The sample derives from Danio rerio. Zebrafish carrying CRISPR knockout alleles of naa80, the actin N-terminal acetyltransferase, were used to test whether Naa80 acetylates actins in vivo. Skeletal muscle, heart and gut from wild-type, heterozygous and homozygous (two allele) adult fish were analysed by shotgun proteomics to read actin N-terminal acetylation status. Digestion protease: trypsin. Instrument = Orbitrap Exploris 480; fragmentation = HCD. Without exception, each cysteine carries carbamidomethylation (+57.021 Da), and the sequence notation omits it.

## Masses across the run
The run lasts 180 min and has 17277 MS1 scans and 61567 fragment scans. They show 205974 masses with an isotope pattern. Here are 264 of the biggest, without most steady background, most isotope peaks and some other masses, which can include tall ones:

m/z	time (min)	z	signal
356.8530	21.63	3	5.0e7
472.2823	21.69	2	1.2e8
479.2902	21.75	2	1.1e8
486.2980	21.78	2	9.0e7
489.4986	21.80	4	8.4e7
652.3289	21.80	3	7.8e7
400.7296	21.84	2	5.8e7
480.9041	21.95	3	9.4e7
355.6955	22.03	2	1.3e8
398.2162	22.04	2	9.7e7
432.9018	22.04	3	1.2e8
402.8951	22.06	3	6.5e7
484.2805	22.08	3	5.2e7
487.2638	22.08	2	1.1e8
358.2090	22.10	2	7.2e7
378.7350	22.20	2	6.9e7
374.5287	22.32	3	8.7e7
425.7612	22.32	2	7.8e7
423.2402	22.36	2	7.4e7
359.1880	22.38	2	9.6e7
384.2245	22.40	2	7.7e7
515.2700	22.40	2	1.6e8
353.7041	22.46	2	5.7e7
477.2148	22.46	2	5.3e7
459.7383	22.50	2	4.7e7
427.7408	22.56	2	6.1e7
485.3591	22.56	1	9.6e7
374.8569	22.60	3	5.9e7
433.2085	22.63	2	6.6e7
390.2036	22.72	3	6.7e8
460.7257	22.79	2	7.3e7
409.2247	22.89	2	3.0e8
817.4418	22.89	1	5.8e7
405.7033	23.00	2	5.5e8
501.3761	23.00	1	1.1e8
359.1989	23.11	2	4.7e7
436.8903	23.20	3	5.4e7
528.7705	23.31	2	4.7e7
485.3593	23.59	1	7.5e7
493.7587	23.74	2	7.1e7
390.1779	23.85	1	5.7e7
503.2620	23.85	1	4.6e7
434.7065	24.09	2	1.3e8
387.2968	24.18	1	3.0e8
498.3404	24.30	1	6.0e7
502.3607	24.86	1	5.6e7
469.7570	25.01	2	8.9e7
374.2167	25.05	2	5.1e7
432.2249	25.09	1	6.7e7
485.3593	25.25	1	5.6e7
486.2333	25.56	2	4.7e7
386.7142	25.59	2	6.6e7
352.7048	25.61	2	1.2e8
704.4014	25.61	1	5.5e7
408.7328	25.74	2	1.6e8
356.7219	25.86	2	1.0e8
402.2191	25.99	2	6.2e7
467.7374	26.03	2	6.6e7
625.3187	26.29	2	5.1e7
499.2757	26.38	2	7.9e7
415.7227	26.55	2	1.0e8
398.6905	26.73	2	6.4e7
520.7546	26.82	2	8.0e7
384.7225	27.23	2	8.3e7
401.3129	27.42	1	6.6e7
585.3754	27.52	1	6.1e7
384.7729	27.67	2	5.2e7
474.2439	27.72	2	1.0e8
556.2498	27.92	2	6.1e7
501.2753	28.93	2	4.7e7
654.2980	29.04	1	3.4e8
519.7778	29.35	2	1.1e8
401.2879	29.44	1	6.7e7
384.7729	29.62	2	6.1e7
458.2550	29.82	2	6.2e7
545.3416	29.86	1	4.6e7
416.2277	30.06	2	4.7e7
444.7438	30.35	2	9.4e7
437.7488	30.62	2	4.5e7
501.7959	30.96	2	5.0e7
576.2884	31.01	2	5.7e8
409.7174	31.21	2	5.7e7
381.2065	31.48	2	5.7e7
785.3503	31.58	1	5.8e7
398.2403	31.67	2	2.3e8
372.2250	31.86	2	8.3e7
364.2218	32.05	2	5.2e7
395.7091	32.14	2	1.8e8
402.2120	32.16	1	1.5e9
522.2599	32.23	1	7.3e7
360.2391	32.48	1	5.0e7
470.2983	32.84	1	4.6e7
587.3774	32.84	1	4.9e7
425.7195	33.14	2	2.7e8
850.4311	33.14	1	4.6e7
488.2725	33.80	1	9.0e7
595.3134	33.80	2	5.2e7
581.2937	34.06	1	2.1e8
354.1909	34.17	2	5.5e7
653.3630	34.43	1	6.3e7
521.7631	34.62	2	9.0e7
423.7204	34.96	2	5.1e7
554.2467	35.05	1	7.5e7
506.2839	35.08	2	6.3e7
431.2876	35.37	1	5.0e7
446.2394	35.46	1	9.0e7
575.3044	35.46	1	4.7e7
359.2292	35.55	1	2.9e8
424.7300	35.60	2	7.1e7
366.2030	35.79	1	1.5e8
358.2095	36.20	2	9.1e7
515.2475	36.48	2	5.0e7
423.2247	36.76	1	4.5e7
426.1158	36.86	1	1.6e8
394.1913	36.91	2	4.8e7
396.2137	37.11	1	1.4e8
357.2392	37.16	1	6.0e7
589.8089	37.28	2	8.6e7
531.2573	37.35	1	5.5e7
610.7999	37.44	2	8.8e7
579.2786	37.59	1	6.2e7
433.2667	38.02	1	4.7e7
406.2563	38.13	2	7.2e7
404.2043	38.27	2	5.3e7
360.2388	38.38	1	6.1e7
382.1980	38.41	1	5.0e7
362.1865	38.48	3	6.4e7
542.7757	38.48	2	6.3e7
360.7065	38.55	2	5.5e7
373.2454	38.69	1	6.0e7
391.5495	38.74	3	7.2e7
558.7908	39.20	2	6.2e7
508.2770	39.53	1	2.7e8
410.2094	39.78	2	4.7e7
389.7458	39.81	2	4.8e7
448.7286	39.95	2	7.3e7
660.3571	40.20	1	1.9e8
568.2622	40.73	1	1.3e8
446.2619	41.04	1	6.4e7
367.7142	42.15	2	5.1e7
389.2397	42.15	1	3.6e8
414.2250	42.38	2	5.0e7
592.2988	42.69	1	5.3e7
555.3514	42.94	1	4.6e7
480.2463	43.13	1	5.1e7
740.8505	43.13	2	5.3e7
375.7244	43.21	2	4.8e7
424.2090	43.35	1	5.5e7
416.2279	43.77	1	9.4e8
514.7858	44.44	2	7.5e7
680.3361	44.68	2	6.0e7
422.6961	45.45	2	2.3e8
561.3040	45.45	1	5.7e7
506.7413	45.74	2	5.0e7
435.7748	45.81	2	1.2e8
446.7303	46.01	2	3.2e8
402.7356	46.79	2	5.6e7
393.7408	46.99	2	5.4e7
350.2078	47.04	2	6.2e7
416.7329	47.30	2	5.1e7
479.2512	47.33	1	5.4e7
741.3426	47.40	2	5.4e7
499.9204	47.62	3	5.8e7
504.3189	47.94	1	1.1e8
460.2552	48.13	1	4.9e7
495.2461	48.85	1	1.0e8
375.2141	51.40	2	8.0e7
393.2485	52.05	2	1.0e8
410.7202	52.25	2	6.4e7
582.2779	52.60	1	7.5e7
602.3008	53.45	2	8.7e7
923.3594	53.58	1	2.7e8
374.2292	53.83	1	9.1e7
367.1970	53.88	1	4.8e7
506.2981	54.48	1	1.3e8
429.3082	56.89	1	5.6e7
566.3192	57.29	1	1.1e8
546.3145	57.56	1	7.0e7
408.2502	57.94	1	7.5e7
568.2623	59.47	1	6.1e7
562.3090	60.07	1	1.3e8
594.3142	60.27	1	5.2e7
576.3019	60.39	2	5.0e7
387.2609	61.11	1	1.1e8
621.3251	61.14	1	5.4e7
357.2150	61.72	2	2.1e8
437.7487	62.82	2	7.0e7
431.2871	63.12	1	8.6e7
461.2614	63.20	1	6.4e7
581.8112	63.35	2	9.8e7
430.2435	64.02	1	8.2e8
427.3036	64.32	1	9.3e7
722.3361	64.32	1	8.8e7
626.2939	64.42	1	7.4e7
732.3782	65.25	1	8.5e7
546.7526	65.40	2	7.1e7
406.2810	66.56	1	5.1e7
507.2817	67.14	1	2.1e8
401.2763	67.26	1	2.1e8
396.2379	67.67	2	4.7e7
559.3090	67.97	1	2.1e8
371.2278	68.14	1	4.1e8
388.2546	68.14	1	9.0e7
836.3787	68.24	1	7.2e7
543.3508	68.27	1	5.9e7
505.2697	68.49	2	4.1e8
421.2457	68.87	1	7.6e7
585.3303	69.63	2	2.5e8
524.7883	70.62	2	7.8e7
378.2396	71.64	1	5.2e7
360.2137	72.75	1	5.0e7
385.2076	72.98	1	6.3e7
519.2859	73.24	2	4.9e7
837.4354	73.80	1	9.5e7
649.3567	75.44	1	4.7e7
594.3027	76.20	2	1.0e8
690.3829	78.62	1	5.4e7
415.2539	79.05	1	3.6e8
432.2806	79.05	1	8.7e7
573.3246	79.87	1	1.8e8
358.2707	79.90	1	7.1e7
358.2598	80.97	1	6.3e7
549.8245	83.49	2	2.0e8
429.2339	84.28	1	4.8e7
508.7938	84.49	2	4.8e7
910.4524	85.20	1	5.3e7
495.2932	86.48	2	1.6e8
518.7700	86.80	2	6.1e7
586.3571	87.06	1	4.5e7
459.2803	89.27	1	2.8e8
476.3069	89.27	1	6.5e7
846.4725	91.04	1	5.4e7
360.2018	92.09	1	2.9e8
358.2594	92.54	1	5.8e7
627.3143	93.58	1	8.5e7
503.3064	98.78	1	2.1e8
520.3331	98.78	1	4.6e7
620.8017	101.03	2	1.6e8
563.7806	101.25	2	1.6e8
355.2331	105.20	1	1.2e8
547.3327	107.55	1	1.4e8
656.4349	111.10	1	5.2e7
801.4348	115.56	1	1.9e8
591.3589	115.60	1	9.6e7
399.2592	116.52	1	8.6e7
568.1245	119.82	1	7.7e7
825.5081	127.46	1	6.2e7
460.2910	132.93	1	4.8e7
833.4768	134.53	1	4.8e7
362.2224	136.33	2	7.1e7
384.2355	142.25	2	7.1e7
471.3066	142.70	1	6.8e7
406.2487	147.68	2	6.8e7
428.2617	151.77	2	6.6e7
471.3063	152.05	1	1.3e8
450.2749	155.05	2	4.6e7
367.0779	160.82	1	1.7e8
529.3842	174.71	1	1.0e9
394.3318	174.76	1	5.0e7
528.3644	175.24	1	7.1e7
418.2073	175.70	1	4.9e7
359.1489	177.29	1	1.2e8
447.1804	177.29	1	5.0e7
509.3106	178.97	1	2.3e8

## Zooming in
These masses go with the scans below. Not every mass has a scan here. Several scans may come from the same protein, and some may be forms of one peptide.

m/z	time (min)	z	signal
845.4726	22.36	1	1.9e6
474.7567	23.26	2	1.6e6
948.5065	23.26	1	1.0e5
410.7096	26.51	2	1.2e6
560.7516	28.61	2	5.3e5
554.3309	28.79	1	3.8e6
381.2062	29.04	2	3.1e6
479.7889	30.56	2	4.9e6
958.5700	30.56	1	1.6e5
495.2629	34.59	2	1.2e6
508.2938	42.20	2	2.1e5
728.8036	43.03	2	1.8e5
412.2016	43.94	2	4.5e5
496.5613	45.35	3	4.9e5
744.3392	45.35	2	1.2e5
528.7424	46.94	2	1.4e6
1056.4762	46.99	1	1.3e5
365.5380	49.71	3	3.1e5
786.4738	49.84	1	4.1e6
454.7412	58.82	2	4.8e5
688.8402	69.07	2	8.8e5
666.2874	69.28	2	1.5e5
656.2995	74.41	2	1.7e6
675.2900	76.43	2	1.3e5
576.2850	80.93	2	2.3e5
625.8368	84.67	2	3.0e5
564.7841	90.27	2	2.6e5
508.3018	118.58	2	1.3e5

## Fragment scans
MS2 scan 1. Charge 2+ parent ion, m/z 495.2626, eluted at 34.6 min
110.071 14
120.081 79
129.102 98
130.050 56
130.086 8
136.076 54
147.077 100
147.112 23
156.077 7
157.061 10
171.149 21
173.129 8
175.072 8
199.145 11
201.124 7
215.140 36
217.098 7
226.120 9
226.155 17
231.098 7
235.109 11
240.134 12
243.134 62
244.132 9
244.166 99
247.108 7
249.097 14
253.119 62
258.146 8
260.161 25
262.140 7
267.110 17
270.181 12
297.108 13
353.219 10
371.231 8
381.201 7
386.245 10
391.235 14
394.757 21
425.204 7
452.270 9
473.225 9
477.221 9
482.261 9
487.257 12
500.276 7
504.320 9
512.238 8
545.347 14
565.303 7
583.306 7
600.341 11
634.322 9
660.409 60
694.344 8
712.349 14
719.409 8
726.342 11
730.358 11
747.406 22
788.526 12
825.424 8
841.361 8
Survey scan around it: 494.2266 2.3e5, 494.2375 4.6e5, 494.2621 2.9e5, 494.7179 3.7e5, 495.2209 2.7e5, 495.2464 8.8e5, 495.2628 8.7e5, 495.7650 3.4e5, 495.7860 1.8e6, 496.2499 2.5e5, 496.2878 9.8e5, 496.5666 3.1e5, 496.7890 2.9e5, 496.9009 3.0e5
Best hit: EKIETELQ (prob. 0.85); or KEIETELQ (prob. 0.10)
Protein: 14-3-3 protein beta/alpha-B (ywhabb, Q7T356)
Marked peaks (best match): 147.077 = y_1; 260.161 = y_2; 258.146 = b_2; 371.231 = b_3; 500.276 = b_4; 730.358 = b_6; 130.050 = y_1-17; 243.134 = y_2-17; 473.225 = y_4-17; 240.134 = b_2-18; 353.219 = b_3-18; 482.261 = b_4-18; 583.306 = b_5-18; 712.349 = b_6-18

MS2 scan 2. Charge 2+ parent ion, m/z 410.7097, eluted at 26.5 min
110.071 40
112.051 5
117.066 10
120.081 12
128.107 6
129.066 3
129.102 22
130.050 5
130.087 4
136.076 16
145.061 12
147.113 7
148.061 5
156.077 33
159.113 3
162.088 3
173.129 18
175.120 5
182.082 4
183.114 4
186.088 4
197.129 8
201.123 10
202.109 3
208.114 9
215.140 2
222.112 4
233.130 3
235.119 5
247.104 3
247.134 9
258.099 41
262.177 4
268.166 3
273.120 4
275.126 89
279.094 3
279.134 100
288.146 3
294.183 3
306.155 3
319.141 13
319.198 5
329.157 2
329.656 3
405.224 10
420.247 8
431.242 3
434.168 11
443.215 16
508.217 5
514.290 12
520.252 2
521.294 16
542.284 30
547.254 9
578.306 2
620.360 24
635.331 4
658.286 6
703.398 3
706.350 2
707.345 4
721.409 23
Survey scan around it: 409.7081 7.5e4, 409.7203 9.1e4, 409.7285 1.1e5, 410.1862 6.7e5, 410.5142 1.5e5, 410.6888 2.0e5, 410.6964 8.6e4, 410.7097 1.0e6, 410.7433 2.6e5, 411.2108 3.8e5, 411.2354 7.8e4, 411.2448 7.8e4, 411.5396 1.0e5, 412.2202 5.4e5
Best hit: HHPAVPY (prob. 0.80); or other (prob. 0.20)
Protein: Anion exchange protein (slc4a1a, Q7ZZJ7), if the peptide is right
Marked peaks: 182.082 = y_1; 279.134 = y_2; 275.126 = b_2; 443.215 = b_4; 222.112 = b_4(2+); 542.284 = b_5; 514.290 = a_5; 197.129 = internal-VP; 235.119 = internal-HP; 268.166 = internal-PAV; 306.155 = internal-HPA; 405.224 = internal-HPAV; 110.071 = imm(H); 136.076 = imm(Y)

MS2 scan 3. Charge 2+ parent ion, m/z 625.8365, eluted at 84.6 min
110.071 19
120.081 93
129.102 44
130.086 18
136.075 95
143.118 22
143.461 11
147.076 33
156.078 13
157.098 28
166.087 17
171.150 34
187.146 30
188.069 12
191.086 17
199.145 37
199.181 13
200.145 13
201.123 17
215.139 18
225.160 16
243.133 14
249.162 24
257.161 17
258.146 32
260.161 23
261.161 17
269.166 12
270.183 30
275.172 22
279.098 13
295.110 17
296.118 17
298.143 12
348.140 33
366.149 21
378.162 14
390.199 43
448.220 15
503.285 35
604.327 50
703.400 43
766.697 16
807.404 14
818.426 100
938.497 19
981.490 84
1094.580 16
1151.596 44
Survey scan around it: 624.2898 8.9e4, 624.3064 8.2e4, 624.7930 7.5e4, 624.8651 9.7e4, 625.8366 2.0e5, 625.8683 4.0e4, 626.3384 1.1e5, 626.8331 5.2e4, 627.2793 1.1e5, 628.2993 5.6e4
Best hit: VGLYDVTLDQK (prob. 0.99)
Protein: Endoplasmic reticulum resident protein 27 isoform X1 (erp27, A0AC58JSX4)
Marked peaks: 275.172 = y_2; 390.199 = y_3; 503.285 = y_4; 604.327 = y_5; 703.400 = y_6; 818.426 = y_7; 981.490 = y_8; 1094.580 = y_9; 1151.596 = y_10; 157.098 = b_2; 270.183 = b_3; 130.086 = y_1-17; 257.161 = y_2-18; 258.146 = y_2-17; 129.102 = a_2; 187.146 = internal-TL-28; 201.123 = internal-VT; 215.139 = internal-TL; 279.098 = internal-YD; 136.075 = imm(Y)

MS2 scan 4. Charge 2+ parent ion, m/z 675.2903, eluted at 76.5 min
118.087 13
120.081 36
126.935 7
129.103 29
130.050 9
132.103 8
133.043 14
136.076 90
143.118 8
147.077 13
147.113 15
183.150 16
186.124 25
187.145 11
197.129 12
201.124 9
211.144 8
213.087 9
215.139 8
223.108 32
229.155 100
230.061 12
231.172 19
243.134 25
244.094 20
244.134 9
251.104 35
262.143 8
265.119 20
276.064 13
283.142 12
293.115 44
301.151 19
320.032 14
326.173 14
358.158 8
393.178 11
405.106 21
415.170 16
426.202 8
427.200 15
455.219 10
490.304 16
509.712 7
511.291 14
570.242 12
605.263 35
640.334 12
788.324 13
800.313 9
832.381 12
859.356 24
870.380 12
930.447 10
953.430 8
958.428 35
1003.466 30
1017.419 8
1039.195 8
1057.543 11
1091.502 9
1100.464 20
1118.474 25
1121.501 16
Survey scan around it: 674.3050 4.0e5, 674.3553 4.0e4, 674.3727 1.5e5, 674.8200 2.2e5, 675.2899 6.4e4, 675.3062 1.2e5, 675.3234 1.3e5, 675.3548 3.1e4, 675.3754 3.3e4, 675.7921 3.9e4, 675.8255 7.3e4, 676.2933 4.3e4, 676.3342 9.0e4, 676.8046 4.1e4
Best hit: CDEINLPDMDK (prob. 0.90)
Protein: Cytoplasmic dynein 1 heavy chain 1 (dync1h1, Q2LEK1)
Marked peaks: 147.113 = y_1; 262.143 = y_2; 393.178 = y_3; 605.263 = y_5; 832.381 = y_7; 276.064 = b_2; 405.106 = b_3; 129.103 = y_1-18; 133.043 = a_1

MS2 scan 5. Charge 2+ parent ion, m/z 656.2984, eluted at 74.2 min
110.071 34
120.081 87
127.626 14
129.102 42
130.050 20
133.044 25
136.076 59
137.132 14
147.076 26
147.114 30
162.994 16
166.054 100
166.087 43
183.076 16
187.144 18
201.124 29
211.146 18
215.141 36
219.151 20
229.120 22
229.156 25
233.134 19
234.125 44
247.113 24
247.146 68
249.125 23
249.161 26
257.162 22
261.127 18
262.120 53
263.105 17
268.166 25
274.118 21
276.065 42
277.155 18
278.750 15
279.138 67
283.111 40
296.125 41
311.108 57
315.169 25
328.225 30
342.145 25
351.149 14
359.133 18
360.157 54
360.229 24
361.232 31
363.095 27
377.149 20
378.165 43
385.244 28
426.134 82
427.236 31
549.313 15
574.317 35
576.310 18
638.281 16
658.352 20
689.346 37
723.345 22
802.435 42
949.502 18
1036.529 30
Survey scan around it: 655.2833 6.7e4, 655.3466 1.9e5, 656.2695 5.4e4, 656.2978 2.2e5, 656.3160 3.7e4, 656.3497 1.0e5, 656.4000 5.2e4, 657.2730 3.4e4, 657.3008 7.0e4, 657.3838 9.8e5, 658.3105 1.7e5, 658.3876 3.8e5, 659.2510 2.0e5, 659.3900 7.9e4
Best hit: CDSFLDGELQK (prob. 0.99)
Protein: Endoplasmic reticulum resident protein 27 isoform X1 (erp27, A0AC58JSX4)
Marked peaks: 147.114 = y_1; 574.317 = y_5; 689.346 = y_6; 802.435 = y_7; 949.502 = y_8; 1036.529 = y_9; 276.065 = b_2; 363.095 = b_3; 129.102 = y_1-18; 257.162 = y_2-18; 133.044 = a_1; 120.081 = imm(F)

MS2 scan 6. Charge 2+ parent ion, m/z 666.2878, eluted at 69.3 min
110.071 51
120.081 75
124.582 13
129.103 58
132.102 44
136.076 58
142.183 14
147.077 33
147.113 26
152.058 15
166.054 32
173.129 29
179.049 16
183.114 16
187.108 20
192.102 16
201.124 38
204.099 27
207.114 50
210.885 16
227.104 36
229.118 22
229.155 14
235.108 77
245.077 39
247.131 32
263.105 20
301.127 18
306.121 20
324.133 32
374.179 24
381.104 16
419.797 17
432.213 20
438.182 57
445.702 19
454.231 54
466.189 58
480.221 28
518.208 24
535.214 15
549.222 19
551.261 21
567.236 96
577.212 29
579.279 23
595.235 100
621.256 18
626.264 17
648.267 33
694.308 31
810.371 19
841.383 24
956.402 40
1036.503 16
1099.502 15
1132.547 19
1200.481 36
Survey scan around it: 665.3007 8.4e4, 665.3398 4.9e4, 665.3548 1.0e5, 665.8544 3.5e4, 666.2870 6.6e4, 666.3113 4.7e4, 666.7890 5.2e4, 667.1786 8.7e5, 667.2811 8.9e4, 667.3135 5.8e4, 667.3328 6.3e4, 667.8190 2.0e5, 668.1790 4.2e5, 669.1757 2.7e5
Best hit: KYTGEDFDEDL (prob. 0.99)
Protein: Cytoplasmic dynein 1 heavy chain 1 (dync1h1, Q2LEK1)
Marked peaks: 132.102 = y_1; 247.131 = y_2; 579.279 = b_5; 694.308 = b_6; 841.383 = b_7; 956.402 = b_8; 1200.481 = b_10; 229.118 = y_2-18; 120.081 = imm(F); 136.076 = imm(Y)

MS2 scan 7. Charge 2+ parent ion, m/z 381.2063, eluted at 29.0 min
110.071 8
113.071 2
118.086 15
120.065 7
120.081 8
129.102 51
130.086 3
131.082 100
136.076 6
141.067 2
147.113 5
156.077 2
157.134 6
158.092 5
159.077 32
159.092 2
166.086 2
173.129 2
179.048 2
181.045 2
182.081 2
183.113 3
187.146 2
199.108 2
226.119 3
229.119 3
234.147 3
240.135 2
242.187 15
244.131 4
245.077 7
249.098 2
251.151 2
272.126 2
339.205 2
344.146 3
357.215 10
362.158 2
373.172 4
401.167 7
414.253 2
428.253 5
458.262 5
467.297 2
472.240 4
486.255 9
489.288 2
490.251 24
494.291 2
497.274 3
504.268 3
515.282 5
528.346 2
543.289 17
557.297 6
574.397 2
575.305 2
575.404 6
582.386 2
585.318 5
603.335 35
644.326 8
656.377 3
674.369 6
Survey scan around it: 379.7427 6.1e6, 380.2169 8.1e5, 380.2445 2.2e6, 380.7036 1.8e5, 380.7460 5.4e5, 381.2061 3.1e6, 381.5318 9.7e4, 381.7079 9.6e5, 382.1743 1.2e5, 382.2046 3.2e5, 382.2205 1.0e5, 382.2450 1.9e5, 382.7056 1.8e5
Best hit: SALKEDV (prob. 0.85); or SALKDEV (prob. 0.15)
Protein: Cytoplasmic dynein 1 heavy chain 1 (dync1h1, Q2LEK1)
Marked peaks (best match): 118.086 = y_1; 362.158 = y_3; 490.251 = y_4; 603.335 = y_5; 674.369 = y_6; 159.077 = b_2; 644.326 = b_6; 344.146 = y_3-18; 472.240 = y_4-18; 141.067 = b_2-18; 131.082 = a_2; 242.187 = internal-LK; 245.077 = internal-ED; 373.172 = internal-KED; 486.255 = internal-LKED

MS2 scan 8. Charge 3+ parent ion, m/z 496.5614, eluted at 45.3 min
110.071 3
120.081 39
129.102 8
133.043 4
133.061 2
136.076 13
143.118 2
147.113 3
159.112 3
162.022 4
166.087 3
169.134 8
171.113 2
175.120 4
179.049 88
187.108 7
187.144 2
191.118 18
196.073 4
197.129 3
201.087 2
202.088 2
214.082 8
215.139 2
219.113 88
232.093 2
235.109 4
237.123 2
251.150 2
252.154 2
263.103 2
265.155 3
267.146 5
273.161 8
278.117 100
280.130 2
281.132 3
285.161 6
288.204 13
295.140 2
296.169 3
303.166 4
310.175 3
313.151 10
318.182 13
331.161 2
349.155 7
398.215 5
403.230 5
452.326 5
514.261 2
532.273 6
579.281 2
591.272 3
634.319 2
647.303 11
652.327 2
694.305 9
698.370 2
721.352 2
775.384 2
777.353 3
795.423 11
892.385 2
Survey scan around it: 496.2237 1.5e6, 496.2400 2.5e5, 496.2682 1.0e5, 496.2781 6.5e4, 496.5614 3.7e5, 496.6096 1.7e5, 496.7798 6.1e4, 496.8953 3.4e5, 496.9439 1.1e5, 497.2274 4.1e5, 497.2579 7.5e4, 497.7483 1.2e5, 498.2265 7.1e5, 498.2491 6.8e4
Compared with scan 6, this peptide measures about 156.10 Da heavier. The peaks in common include scan 6's b_5 and b_6. Moved by the same mass: that scan's y_1 to 288.204 (y_2 here), y_2 to 403.230 (y_3 here).
Best hit: KYTGEDFDEDLR (prob. 0.99)
Protein: Cytoplasmic dynein 1 heavy chain 1 (dync1h1, Q2LEK1)
Marked peaks: 175.120 = y_1; 288.204 = y_2; 403.230 = y_3; 532.273 = y_4; 647.303 = y_5; 579.281 = b_5; 694.305 = b_6; 514.261 = y_4-18; 777.353 = y_6-17; 892.385 = y_7-17; 281.132 = b_5-18(2+); 120.081 = imm(F); 136.076 = imm(Y)

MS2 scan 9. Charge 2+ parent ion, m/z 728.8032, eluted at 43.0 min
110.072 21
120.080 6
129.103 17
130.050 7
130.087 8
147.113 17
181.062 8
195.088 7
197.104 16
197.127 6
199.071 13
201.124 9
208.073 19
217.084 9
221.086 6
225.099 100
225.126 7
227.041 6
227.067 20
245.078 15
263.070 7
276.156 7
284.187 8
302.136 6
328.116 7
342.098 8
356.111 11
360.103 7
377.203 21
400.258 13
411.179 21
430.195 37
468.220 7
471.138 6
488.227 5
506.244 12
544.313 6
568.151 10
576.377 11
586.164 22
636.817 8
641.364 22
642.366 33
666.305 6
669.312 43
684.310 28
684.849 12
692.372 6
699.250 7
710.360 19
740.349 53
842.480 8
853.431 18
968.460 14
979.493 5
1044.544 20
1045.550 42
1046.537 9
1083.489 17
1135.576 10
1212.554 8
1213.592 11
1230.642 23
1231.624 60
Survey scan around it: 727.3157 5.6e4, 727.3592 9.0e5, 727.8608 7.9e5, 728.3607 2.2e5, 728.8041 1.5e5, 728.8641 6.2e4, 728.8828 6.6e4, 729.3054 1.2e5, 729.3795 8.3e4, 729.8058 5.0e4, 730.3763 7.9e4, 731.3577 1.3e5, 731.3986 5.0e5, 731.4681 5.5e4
Best hit: EDEDDLAYETEK (prob. 0.99)
Protein: Cytoplasmic dynein 1 heavy chain 1 (dync1h1, Q2LEK1)
Marked peaks: 147.113 = y_1; 276.156 = y_2; 377.203 = y_3; 506.244 = y_4; 669.312 = y_5; 740.349 = y_6; 853.431 = y_7; 968.460 = y_8; 1083.489 = y_9; 245.078 = b_2; 129.103 = y_1-18; 130.087 = y_1-17; 227.067 = b_2-18; 356.111 = b_3-18; 471.138 = b_4-18; 586.164 = b_5-18; 699.250 = b_6-18; 217.084 = a_2; 360.103 = internal-DED

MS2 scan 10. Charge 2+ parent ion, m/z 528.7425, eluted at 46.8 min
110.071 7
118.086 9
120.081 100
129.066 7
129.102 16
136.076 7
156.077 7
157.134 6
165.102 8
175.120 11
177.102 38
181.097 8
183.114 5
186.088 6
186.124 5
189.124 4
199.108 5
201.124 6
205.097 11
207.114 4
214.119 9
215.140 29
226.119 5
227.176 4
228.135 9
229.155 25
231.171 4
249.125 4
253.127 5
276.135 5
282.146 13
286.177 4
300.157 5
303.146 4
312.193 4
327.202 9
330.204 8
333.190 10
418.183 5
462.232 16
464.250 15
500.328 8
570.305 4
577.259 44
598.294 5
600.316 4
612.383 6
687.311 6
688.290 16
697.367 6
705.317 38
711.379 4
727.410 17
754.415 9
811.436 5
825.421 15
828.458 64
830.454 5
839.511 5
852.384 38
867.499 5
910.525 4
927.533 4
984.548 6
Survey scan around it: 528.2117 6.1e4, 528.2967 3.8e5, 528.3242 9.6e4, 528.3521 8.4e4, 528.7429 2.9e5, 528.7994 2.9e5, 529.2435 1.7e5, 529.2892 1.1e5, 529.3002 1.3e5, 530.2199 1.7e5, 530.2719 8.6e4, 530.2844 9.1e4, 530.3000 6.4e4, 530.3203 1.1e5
Best hit: GFFQDESAR (prob. 0.99)
Protein: Endoplasmic reticulum resident protein 27 isoform X1 (erp27, A0AC58JSX4)
Marked peaks: 175.120 = y_1; 333.190 = y_3; 462.232 = y_4; 577.259 = y_5; 705.317 = y_6; 852.384 = y_7; 205.097 = b_2; 687.311 = y_6-18; 688.290 = y_6-17; 418.183 = y_7-17(2+); 177.102 = a_2; 276.135 = internal-FQ; 120.081 = imm(F)

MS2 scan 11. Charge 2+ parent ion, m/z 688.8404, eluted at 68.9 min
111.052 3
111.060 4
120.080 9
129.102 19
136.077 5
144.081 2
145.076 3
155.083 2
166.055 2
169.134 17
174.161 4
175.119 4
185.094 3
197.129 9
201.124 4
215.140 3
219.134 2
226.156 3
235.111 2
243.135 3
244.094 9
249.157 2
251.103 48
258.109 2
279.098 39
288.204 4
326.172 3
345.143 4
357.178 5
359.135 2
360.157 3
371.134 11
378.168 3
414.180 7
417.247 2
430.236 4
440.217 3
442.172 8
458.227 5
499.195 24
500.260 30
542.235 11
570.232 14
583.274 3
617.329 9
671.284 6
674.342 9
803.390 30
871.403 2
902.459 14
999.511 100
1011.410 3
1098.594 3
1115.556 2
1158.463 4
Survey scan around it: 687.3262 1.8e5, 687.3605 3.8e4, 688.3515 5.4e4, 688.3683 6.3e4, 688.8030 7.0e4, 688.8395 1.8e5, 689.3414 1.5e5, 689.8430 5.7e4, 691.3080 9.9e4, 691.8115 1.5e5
Best hit: DYVPVEQEELR (prob. 0.99)
Protein: Cytoplasmic dynein 1 heavy chain 1 (dync1h1, Q2LEK1)
Marked peaks: 175.119 = y_1; 288.204 = y_2; 417.247 = y_3; 674.342 = y_5; 803.390 = y_6; 902.459 = y_7; 999.511 = y_8; 500.260 = y_8(2+); 1098.594 = y_9; 279.098 = b_2; 378.168 = b_3; 360.157 = b_3-18; 251.103 = a_2; 169.134 = internal-VP-28; 197.129 = internal-VP; 215.140 = internal-EL-28; 243.135 = internal-EL; 258.109 = internal-EQ; 326.172 = internal-PVE; 357.178 = internal-VEQ; 583.274 = internal-PVEQE; 136.077 = imm(Y)

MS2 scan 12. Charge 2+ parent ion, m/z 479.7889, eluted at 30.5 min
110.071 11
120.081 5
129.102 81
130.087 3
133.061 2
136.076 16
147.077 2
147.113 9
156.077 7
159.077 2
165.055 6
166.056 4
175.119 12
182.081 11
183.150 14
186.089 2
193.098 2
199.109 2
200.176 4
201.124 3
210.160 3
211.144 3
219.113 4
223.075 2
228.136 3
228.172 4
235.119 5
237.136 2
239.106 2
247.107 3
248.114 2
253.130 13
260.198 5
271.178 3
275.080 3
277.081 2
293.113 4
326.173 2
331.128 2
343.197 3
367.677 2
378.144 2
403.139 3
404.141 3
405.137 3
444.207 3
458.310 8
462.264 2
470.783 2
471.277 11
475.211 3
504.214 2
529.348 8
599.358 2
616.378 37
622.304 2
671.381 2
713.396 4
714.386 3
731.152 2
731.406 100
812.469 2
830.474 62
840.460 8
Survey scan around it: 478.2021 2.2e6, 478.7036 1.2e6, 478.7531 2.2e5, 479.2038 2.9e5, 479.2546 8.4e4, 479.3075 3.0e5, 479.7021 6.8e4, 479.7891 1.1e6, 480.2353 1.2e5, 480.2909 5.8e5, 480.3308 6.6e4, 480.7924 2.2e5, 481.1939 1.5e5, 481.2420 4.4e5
Best hit: KVDSAGLLR (prob. 0.99)
Protein: Endoplasmic reticulum resident protein 27 isoform X1 (erp27, A0AC58JSX4)
Marked peaks: 175.119 = y_1; 458.310 = y_4; 529.348 = y_5; 616.378 = y_6; 731.406 = y_7; 830.474 = y_8; 228.172 = b_2; 343.197 = b_3; 671.381 = b_7; 271.178 = y_2-17; 599.358 = y_6-17; 713.396 = y_7-18; 714.386 = y_7-17; 812.469 = y_8-18; 210.160 = b_2-18; 211.144 = b_2-17; 326.173 = b_3-17; 200.176 = a_2; 470.783 = prec-18(2+); 471.277 = prec-17(2+); 159.077 = internal-SA; 331.128 = internal-DSAG

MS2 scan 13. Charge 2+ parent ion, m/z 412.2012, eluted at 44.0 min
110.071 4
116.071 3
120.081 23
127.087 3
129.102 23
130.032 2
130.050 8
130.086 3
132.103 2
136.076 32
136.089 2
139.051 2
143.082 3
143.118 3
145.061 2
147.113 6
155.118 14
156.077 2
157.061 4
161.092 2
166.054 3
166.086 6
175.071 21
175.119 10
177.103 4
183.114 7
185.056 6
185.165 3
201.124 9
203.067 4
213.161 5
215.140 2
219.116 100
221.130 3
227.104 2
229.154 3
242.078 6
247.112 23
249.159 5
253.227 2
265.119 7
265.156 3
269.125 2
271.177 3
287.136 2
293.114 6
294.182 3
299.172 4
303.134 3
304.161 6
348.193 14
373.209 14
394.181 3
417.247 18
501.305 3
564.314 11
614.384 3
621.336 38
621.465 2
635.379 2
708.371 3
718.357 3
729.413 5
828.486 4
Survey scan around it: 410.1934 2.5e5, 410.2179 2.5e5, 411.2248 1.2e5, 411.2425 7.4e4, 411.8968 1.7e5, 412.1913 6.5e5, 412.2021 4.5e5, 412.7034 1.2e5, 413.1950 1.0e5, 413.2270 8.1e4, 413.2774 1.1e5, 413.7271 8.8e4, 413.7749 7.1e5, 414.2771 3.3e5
Best hit: DSGFLER (prob. 0.99)
Protein: Cytoplasmic dynein 1 heavy chain 1 (dync1h1, Q2LEK1)
Marked peaks: 175.119 = y_1; 304.161 = y_2; 417.247 = y_3; 564.314 = y_4; 621.336 = y_5; 708.371 = y_6; 203.067 = b_2; 287.136 = y_2-17; 185.056 = b_2-18; 242.078 = b_3-18; 175.071 = a_2; 120.081 = imm(F)

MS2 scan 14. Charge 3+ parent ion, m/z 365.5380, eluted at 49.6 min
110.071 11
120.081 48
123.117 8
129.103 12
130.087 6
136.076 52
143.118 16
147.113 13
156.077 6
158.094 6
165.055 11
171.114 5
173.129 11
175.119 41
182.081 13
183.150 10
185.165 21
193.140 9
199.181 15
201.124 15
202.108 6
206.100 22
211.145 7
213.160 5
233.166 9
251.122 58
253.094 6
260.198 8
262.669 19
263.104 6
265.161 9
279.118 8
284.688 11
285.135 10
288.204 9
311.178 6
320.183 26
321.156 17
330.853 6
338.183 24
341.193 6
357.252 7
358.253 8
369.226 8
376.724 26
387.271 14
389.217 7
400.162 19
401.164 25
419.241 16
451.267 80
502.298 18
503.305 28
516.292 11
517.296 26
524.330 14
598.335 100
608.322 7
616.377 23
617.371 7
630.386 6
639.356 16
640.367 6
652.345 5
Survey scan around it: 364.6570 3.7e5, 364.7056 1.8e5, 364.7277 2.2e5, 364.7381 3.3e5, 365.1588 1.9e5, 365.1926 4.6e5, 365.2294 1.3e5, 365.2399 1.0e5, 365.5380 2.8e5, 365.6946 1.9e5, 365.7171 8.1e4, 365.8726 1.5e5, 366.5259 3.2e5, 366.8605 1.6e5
Best hit: NEVLDHVLR (prob. 0.99)
Protein: Cytoplasmic dynein 1 heavy chain 1 (dync1h1, Q2LEK1)
Marked peaks: 175.119 = y_1; 288.204 = y_2; 387.271 = y_3; 524.330 = y_4; 262.669 = y_4(2+); 639.356 = y_5; 320.183 = y_5(2+); 376.724 = y_6(2+); 158.094 = y_1-17; 311.178 = y_5-18(2+); 110.071 = imm(H)

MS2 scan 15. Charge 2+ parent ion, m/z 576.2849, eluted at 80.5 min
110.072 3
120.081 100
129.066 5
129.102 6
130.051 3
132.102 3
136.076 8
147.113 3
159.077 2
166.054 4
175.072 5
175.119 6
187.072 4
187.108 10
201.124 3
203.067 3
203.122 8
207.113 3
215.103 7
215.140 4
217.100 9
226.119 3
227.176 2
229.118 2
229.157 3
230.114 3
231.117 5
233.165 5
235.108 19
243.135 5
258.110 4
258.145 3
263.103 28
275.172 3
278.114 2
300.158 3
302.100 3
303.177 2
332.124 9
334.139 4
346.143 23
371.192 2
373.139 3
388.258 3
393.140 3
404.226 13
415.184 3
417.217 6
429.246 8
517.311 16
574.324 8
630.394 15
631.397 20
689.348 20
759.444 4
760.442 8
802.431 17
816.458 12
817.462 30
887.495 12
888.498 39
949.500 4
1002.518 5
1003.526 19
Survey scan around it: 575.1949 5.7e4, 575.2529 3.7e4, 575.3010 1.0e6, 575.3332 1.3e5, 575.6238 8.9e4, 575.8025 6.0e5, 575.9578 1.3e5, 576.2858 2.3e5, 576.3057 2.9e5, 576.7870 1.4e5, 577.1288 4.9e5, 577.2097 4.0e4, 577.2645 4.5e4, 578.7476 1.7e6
Against scan 5, the neutral mass is about 160.03 Da lighter. Recurring here: scan 5's y_1, y_5, y_6, y_7 and y_8. Moved by the same mass: that scan's b_3 to 203.067 (b_2 here).
Best hit: DSFLDGELQK (prob. 0.99)
Protein: Endoplasmic reticulum resident protein 27 isoform X1 (erp27, A0AC58JSX4)
Marked peaks: 147.113 = y_1; 275.172 = y_2; 388.258 = y_3; 574.324 = y_5; 689.348 = y_6; 802.431 = y_7; 949.500 = y_8; 203.067 = b_2; 129.102 = y_1-18; 258.145 = y_2-17; 332.124 = b_3-18; 175.072 = a_2; 300.158 = internal-GEL; 302.100 = internal-DGE; 371.192 = internal-ELQ; 415.184 = internal-LDGE; 120.081 = imm(F)

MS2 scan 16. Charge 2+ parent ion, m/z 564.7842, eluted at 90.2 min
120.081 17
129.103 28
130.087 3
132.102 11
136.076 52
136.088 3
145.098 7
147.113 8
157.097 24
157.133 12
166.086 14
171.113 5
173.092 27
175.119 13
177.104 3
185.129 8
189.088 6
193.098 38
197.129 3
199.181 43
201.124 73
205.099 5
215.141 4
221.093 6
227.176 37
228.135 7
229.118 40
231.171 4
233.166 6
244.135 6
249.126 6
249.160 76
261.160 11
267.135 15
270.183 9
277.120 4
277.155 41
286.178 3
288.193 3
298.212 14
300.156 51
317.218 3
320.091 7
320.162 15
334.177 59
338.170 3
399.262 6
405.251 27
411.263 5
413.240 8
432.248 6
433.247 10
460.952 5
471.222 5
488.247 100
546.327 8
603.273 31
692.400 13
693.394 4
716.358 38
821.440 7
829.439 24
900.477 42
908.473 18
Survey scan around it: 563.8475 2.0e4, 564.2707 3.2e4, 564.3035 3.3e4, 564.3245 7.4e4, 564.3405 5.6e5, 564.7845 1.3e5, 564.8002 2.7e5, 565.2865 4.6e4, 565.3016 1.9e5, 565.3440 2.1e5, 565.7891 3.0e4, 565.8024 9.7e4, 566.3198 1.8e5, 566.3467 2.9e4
Best hit: GYSEFLDAVK (prob. 0.80); or other (prob. 0.20)
Protein: Endoplasmic reticulum resident protein 27 isoform X1 (erp27, A0AC58JSX4), if the peptide is right
Marked peaks: 147.113 = y_1; 317.218 = y_3; 432.248 = y_4; 692.400 = y_6; 821.440 = y_7; 908.473 = y_8; 221.093 = b_2; 129.103 = y_1-18; 130.087 = y_1-17; 193.098 = a_2; 120.081 = imm(F); 136.076 = imm(Y)

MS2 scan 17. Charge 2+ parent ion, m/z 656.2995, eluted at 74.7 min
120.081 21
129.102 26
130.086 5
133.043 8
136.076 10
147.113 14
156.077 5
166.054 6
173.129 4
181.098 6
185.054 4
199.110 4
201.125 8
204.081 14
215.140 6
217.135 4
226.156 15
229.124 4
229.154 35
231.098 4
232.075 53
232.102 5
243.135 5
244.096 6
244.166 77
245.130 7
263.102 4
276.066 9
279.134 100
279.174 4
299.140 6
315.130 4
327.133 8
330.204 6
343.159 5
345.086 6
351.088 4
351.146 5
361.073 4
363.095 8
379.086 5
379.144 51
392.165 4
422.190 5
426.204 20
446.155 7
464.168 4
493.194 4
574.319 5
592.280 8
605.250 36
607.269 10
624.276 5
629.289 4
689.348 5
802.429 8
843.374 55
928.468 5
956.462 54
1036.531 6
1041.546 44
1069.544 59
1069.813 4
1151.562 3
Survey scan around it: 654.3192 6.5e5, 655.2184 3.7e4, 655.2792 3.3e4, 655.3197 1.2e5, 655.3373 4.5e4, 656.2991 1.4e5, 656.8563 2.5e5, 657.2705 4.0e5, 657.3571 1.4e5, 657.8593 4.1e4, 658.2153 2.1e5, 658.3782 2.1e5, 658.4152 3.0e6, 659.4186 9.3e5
Same precursor as scan 5. Shared peaks include scan 5's b_2, b_3, y_1, y_5, y_6, y_7 and y_9.
Best hit: CDSFLDGELQK (prob. 0.90)
Protein: Endoplasmic reticulum resident protein 27 isoform X1 (erp27, A0AC58JSX4)
Marked peaks: 147.113 = y_1; 574.319 = y_5; 689.348 = y_6; 802.429 = y_7; 1036.531 = y_9; 1151.562 = y_10; 276.066 = b_2; 363.095 = b_3; 129.102 = y_1-18; 130.086 = y_1-17; 345.086 = b_3-18; 133.043 = a_1; 120.081 = imm(F)

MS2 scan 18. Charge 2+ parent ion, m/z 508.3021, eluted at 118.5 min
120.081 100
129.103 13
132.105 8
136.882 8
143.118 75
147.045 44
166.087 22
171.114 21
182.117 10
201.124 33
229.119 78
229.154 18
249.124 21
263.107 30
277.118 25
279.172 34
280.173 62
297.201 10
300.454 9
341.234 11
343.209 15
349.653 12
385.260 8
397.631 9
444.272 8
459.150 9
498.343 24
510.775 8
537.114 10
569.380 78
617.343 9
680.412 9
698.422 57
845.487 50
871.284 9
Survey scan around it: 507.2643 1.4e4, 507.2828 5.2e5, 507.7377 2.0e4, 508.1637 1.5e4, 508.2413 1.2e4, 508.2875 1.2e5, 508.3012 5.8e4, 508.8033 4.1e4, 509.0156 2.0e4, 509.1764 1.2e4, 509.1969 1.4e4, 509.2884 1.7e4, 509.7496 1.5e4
Best hit: GIFEALRPL (prob. 0.99)
Protein: Cytoplasmic dynein 1 heavy chain 1 (dync1h1, Q2LEK1)
Marked peaks: 132.105 = y_1; 229.154 = y_2; 385.260 = y_3; 498.343 = y_4; 569.380 = y_5; 698.422 = y_6; 845.487 = y_7; 171.114 = b_2; 680.412 = y_6-18; 143.118 = a_2; 249.124 = internal-FE-28; 277.118 = internal-FE; 341.234 = internal-ALR; 120.081 = imm(F)

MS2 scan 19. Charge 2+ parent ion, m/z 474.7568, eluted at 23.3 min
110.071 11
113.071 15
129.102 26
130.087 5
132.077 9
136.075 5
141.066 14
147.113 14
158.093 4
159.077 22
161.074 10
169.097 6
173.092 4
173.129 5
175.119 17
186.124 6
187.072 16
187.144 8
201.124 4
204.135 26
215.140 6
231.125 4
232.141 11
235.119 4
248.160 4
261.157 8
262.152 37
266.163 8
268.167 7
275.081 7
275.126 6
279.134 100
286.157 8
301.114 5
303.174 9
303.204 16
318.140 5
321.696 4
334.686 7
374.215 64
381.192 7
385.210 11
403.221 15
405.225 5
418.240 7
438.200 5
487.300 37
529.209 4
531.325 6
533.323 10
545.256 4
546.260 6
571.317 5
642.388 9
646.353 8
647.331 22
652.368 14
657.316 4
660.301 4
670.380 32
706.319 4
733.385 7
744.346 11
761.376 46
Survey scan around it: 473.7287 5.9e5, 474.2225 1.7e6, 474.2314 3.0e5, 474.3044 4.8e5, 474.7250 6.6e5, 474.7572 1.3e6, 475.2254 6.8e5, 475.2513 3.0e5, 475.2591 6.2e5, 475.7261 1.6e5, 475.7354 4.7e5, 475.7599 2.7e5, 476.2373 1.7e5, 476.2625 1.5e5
Best hit: KHHPAVPY (prob. 0.90)
Protein: Anion exchange protein (slc4a1a, Q7ZZJ7)
Marked peaks: 279.134 = y_2; 266.163 = b_2; 403.221 = b_3; 571.317 = b_5; 286.157 = b_5(2+); 670.380 = b_6; 385.210 = b_3-18; 652.368 = b_6-18; 642.388 = a_6; 268.167 = internal-PAV; 405.225 = internal-HPAV; 110.071 = imm(H); 136.075 = imm(Y)

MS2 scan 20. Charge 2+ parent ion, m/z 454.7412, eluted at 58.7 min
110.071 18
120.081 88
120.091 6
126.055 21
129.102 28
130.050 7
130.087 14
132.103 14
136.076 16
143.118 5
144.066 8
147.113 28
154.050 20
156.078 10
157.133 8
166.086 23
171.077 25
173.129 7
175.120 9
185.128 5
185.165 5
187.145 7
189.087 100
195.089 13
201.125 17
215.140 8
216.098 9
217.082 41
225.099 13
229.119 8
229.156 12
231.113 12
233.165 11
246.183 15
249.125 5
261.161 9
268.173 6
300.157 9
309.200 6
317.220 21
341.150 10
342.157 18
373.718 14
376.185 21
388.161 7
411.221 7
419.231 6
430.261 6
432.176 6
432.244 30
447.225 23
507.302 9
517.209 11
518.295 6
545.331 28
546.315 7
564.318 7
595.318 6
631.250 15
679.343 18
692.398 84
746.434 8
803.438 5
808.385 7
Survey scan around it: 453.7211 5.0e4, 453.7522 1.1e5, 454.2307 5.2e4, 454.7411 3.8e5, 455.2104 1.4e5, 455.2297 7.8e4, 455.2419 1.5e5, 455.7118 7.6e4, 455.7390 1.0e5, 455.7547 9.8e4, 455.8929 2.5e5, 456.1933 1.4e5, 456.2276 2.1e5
Best hit: SEFLDAVK (prob. 0.99)
Protein: Endoplasmic reticulum resident protein 27 isoform X1 (erp27, A0AC58JSX4)
Marked peaks: 147.113 = y_1; 246.183 = y_2; 317.220 = y_3; 432.244 = y_4; 545.331 = y_5; 692.398 = y_6; 411.221 = y_7(2+); 217.082 = b_2; 129.102 = y_1-18; 130.087 = y_1-17; 229.156 = y_2-17; 803.438 = y_7-18; 189.087 = a_2; 201.125 = internal-LD-28; 229.119 = internal-LD; 233.165 = internal-FL-28; 261.161 = internal-FL; 300.157 = internal-LDA; 376.185 = internal-FLD; 447.225 = internal-FLDA; 120.081 = imm(F)

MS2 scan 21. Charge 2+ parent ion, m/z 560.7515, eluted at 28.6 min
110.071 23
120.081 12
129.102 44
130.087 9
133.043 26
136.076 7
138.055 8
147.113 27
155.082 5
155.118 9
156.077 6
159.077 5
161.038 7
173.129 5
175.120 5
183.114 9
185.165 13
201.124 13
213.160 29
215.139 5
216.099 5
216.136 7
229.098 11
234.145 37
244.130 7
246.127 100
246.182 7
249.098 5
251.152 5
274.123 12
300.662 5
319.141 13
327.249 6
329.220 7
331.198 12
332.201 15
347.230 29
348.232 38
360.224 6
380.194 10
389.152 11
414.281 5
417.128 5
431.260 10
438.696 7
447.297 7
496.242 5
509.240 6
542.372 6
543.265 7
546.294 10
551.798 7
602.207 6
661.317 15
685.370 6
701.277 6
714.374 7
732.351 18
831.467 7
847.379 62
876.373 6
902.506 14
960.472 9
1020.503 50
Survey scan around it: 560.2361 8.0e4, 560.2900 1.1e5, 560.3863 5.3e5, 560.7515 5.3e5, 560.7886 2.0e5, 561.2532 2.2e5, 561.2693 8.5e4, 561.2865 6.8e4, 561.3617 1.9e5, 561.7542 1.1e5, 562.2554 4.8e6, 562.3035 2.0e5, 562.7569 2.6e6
Best hit: CLDADDANVK (prob. 0.99)
Protein: Anion exchange protein (slc4a1a, Q7ZZJ7)
Marked peaks: 147.113 = y_1; 246.182 = y_2; 360.224 = y_3; 431.260 = y_4; 546.294 = y_5; 661.317 = y_6; 732.351 = y_7; 847.379 = y_8; 960.472 = y_9; 274.123 = b_2; 389.152 = b_3; 129.102 = y_1-18; 130.087 = y_1-17; 133.043 = a_1; 246.127 = a_2; 417.128 = internal-DADD

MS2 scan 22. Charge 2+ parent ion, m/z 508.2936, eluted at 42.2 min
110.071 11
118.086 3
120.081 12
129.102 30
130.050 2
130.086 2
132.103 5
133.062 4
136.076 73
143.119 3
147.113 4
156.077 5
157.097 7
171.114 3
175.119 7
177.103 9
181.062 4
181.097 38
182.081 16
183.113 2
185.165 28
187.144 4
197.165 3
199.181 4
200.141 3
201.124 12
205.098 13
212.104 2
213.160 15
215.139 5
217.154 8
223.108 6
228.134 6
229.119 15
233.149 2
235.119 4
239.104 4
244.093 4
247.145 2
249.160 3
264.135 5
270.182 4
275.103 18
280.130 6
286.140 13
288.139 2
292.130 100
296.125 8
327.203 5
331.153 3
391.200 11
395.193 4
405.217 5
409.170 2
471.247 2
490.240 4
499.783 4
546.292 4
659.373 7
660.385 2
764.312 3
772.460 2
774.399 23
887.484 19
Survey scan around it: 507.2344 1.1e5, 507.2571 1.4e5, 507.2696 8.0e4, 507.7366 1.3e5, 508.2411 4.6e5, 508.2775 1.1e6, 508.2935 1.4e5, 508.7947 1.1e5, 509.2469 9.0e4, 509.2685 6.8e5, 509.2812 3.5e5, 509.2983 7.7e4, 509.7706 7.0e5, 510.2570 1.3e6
Best hit: KLDIEIER (prob. 0.90)
Protein: Cytoplasmic dynein 1 heavy chain 1 (dync1h1, Q2LEK1)
Marked peaks: 175.119 = y_1; 546.292 = y_4; 659.373 = y_5; 774.399 = y_6; 887.484 = y_7; 499.783 = prec-17(2+)

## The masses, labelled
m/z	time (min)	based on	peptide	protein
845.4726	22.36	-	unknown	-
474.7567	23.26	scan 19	KHHPAVPY	slc4a1a
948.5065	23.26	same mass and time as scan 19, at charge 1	KHHPAVPY	slc4a1a
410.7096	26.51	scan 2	HHPAVPY (uncertain)	slc4a1a, if the peptide is right
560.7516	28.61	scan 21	CLDADDANVK	slc4a1a
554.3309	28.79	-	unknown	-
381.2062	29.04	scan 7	SALKEDV	dync1h1
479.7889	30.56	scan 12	KVDSAGLLR	erp27
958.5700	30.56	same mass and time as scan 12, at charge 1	KVDSAGLLR	erp27
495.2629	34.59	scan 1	EKIETELQ	ywhabb
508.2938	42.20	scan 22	KLDIEIER	dync1h1
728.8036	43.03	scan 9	EDEDDLAYETEK	dync1h1
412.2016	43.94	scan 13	DSGFLER	dync1h1
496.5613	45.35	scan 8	KYTGEDFDEDLR	dync1h1
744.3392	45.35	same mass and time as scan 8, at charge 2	KYTGEDFDEDLR	dync1h1
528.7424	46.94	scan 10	GFFQDESAR	erp27
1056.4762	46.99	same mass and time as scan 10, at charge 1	GFFQDESAR	erp27
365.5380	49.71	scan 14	NEVLDHVLR	dync1h1
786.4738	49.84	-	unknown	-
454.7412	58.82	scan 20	SEFLDAVK	erp27
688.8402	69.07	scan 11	DYVPVEQEELR	dync1h1
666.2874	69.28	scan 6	KYTGEDFDEDL	dync1h1
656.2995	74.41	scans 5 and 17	CDSFLDGELQK	erp27
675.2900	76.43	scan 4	CDEINLPDMDK	dync1h1
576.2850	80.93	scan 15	DSFLDGELQK	erp27
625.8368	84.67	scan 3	VGLYDVTLDQK	erp27
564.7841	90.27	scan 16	GYSEFLDAVK (uncertain)	erp27, if the peptide is right
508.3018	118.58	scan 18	GIFEALRPL	dync1h1

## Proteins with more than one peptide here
- Scans 3, 5, 10, 12, 15, 17 and 20: 6 peptides of Endoplasmic reticulum resident protein 27 isoform X1 (erp27, A0AC58JSX4). These scans cover residues 108-116, 119-126, 172-180, 268-278 and 295-305 of its 315 residues. Scan 16 may belong here too.
- Scans 4, 6, 7, 8, 9, 11, 13, 14, 18 and 22: 10 peptides of Cytoplasmic dynein 1 heavy chain 1 (dync1h1, Q2LEK1). These scans cover residues 81-87, 901-908, 2662-2672, 2804-2812, 2879-2889, 2912-2920, 2965-2976, 3000-3006 and 4349-4360 of its 4643 residues.
- Scans 19 and 21: 2 peptides of Anion exchange protein (slc4a1a, Q7ZZJ7). These scans cover residues 822-829 and 890-899 of its 905 residues. Scan 2 may belong here too.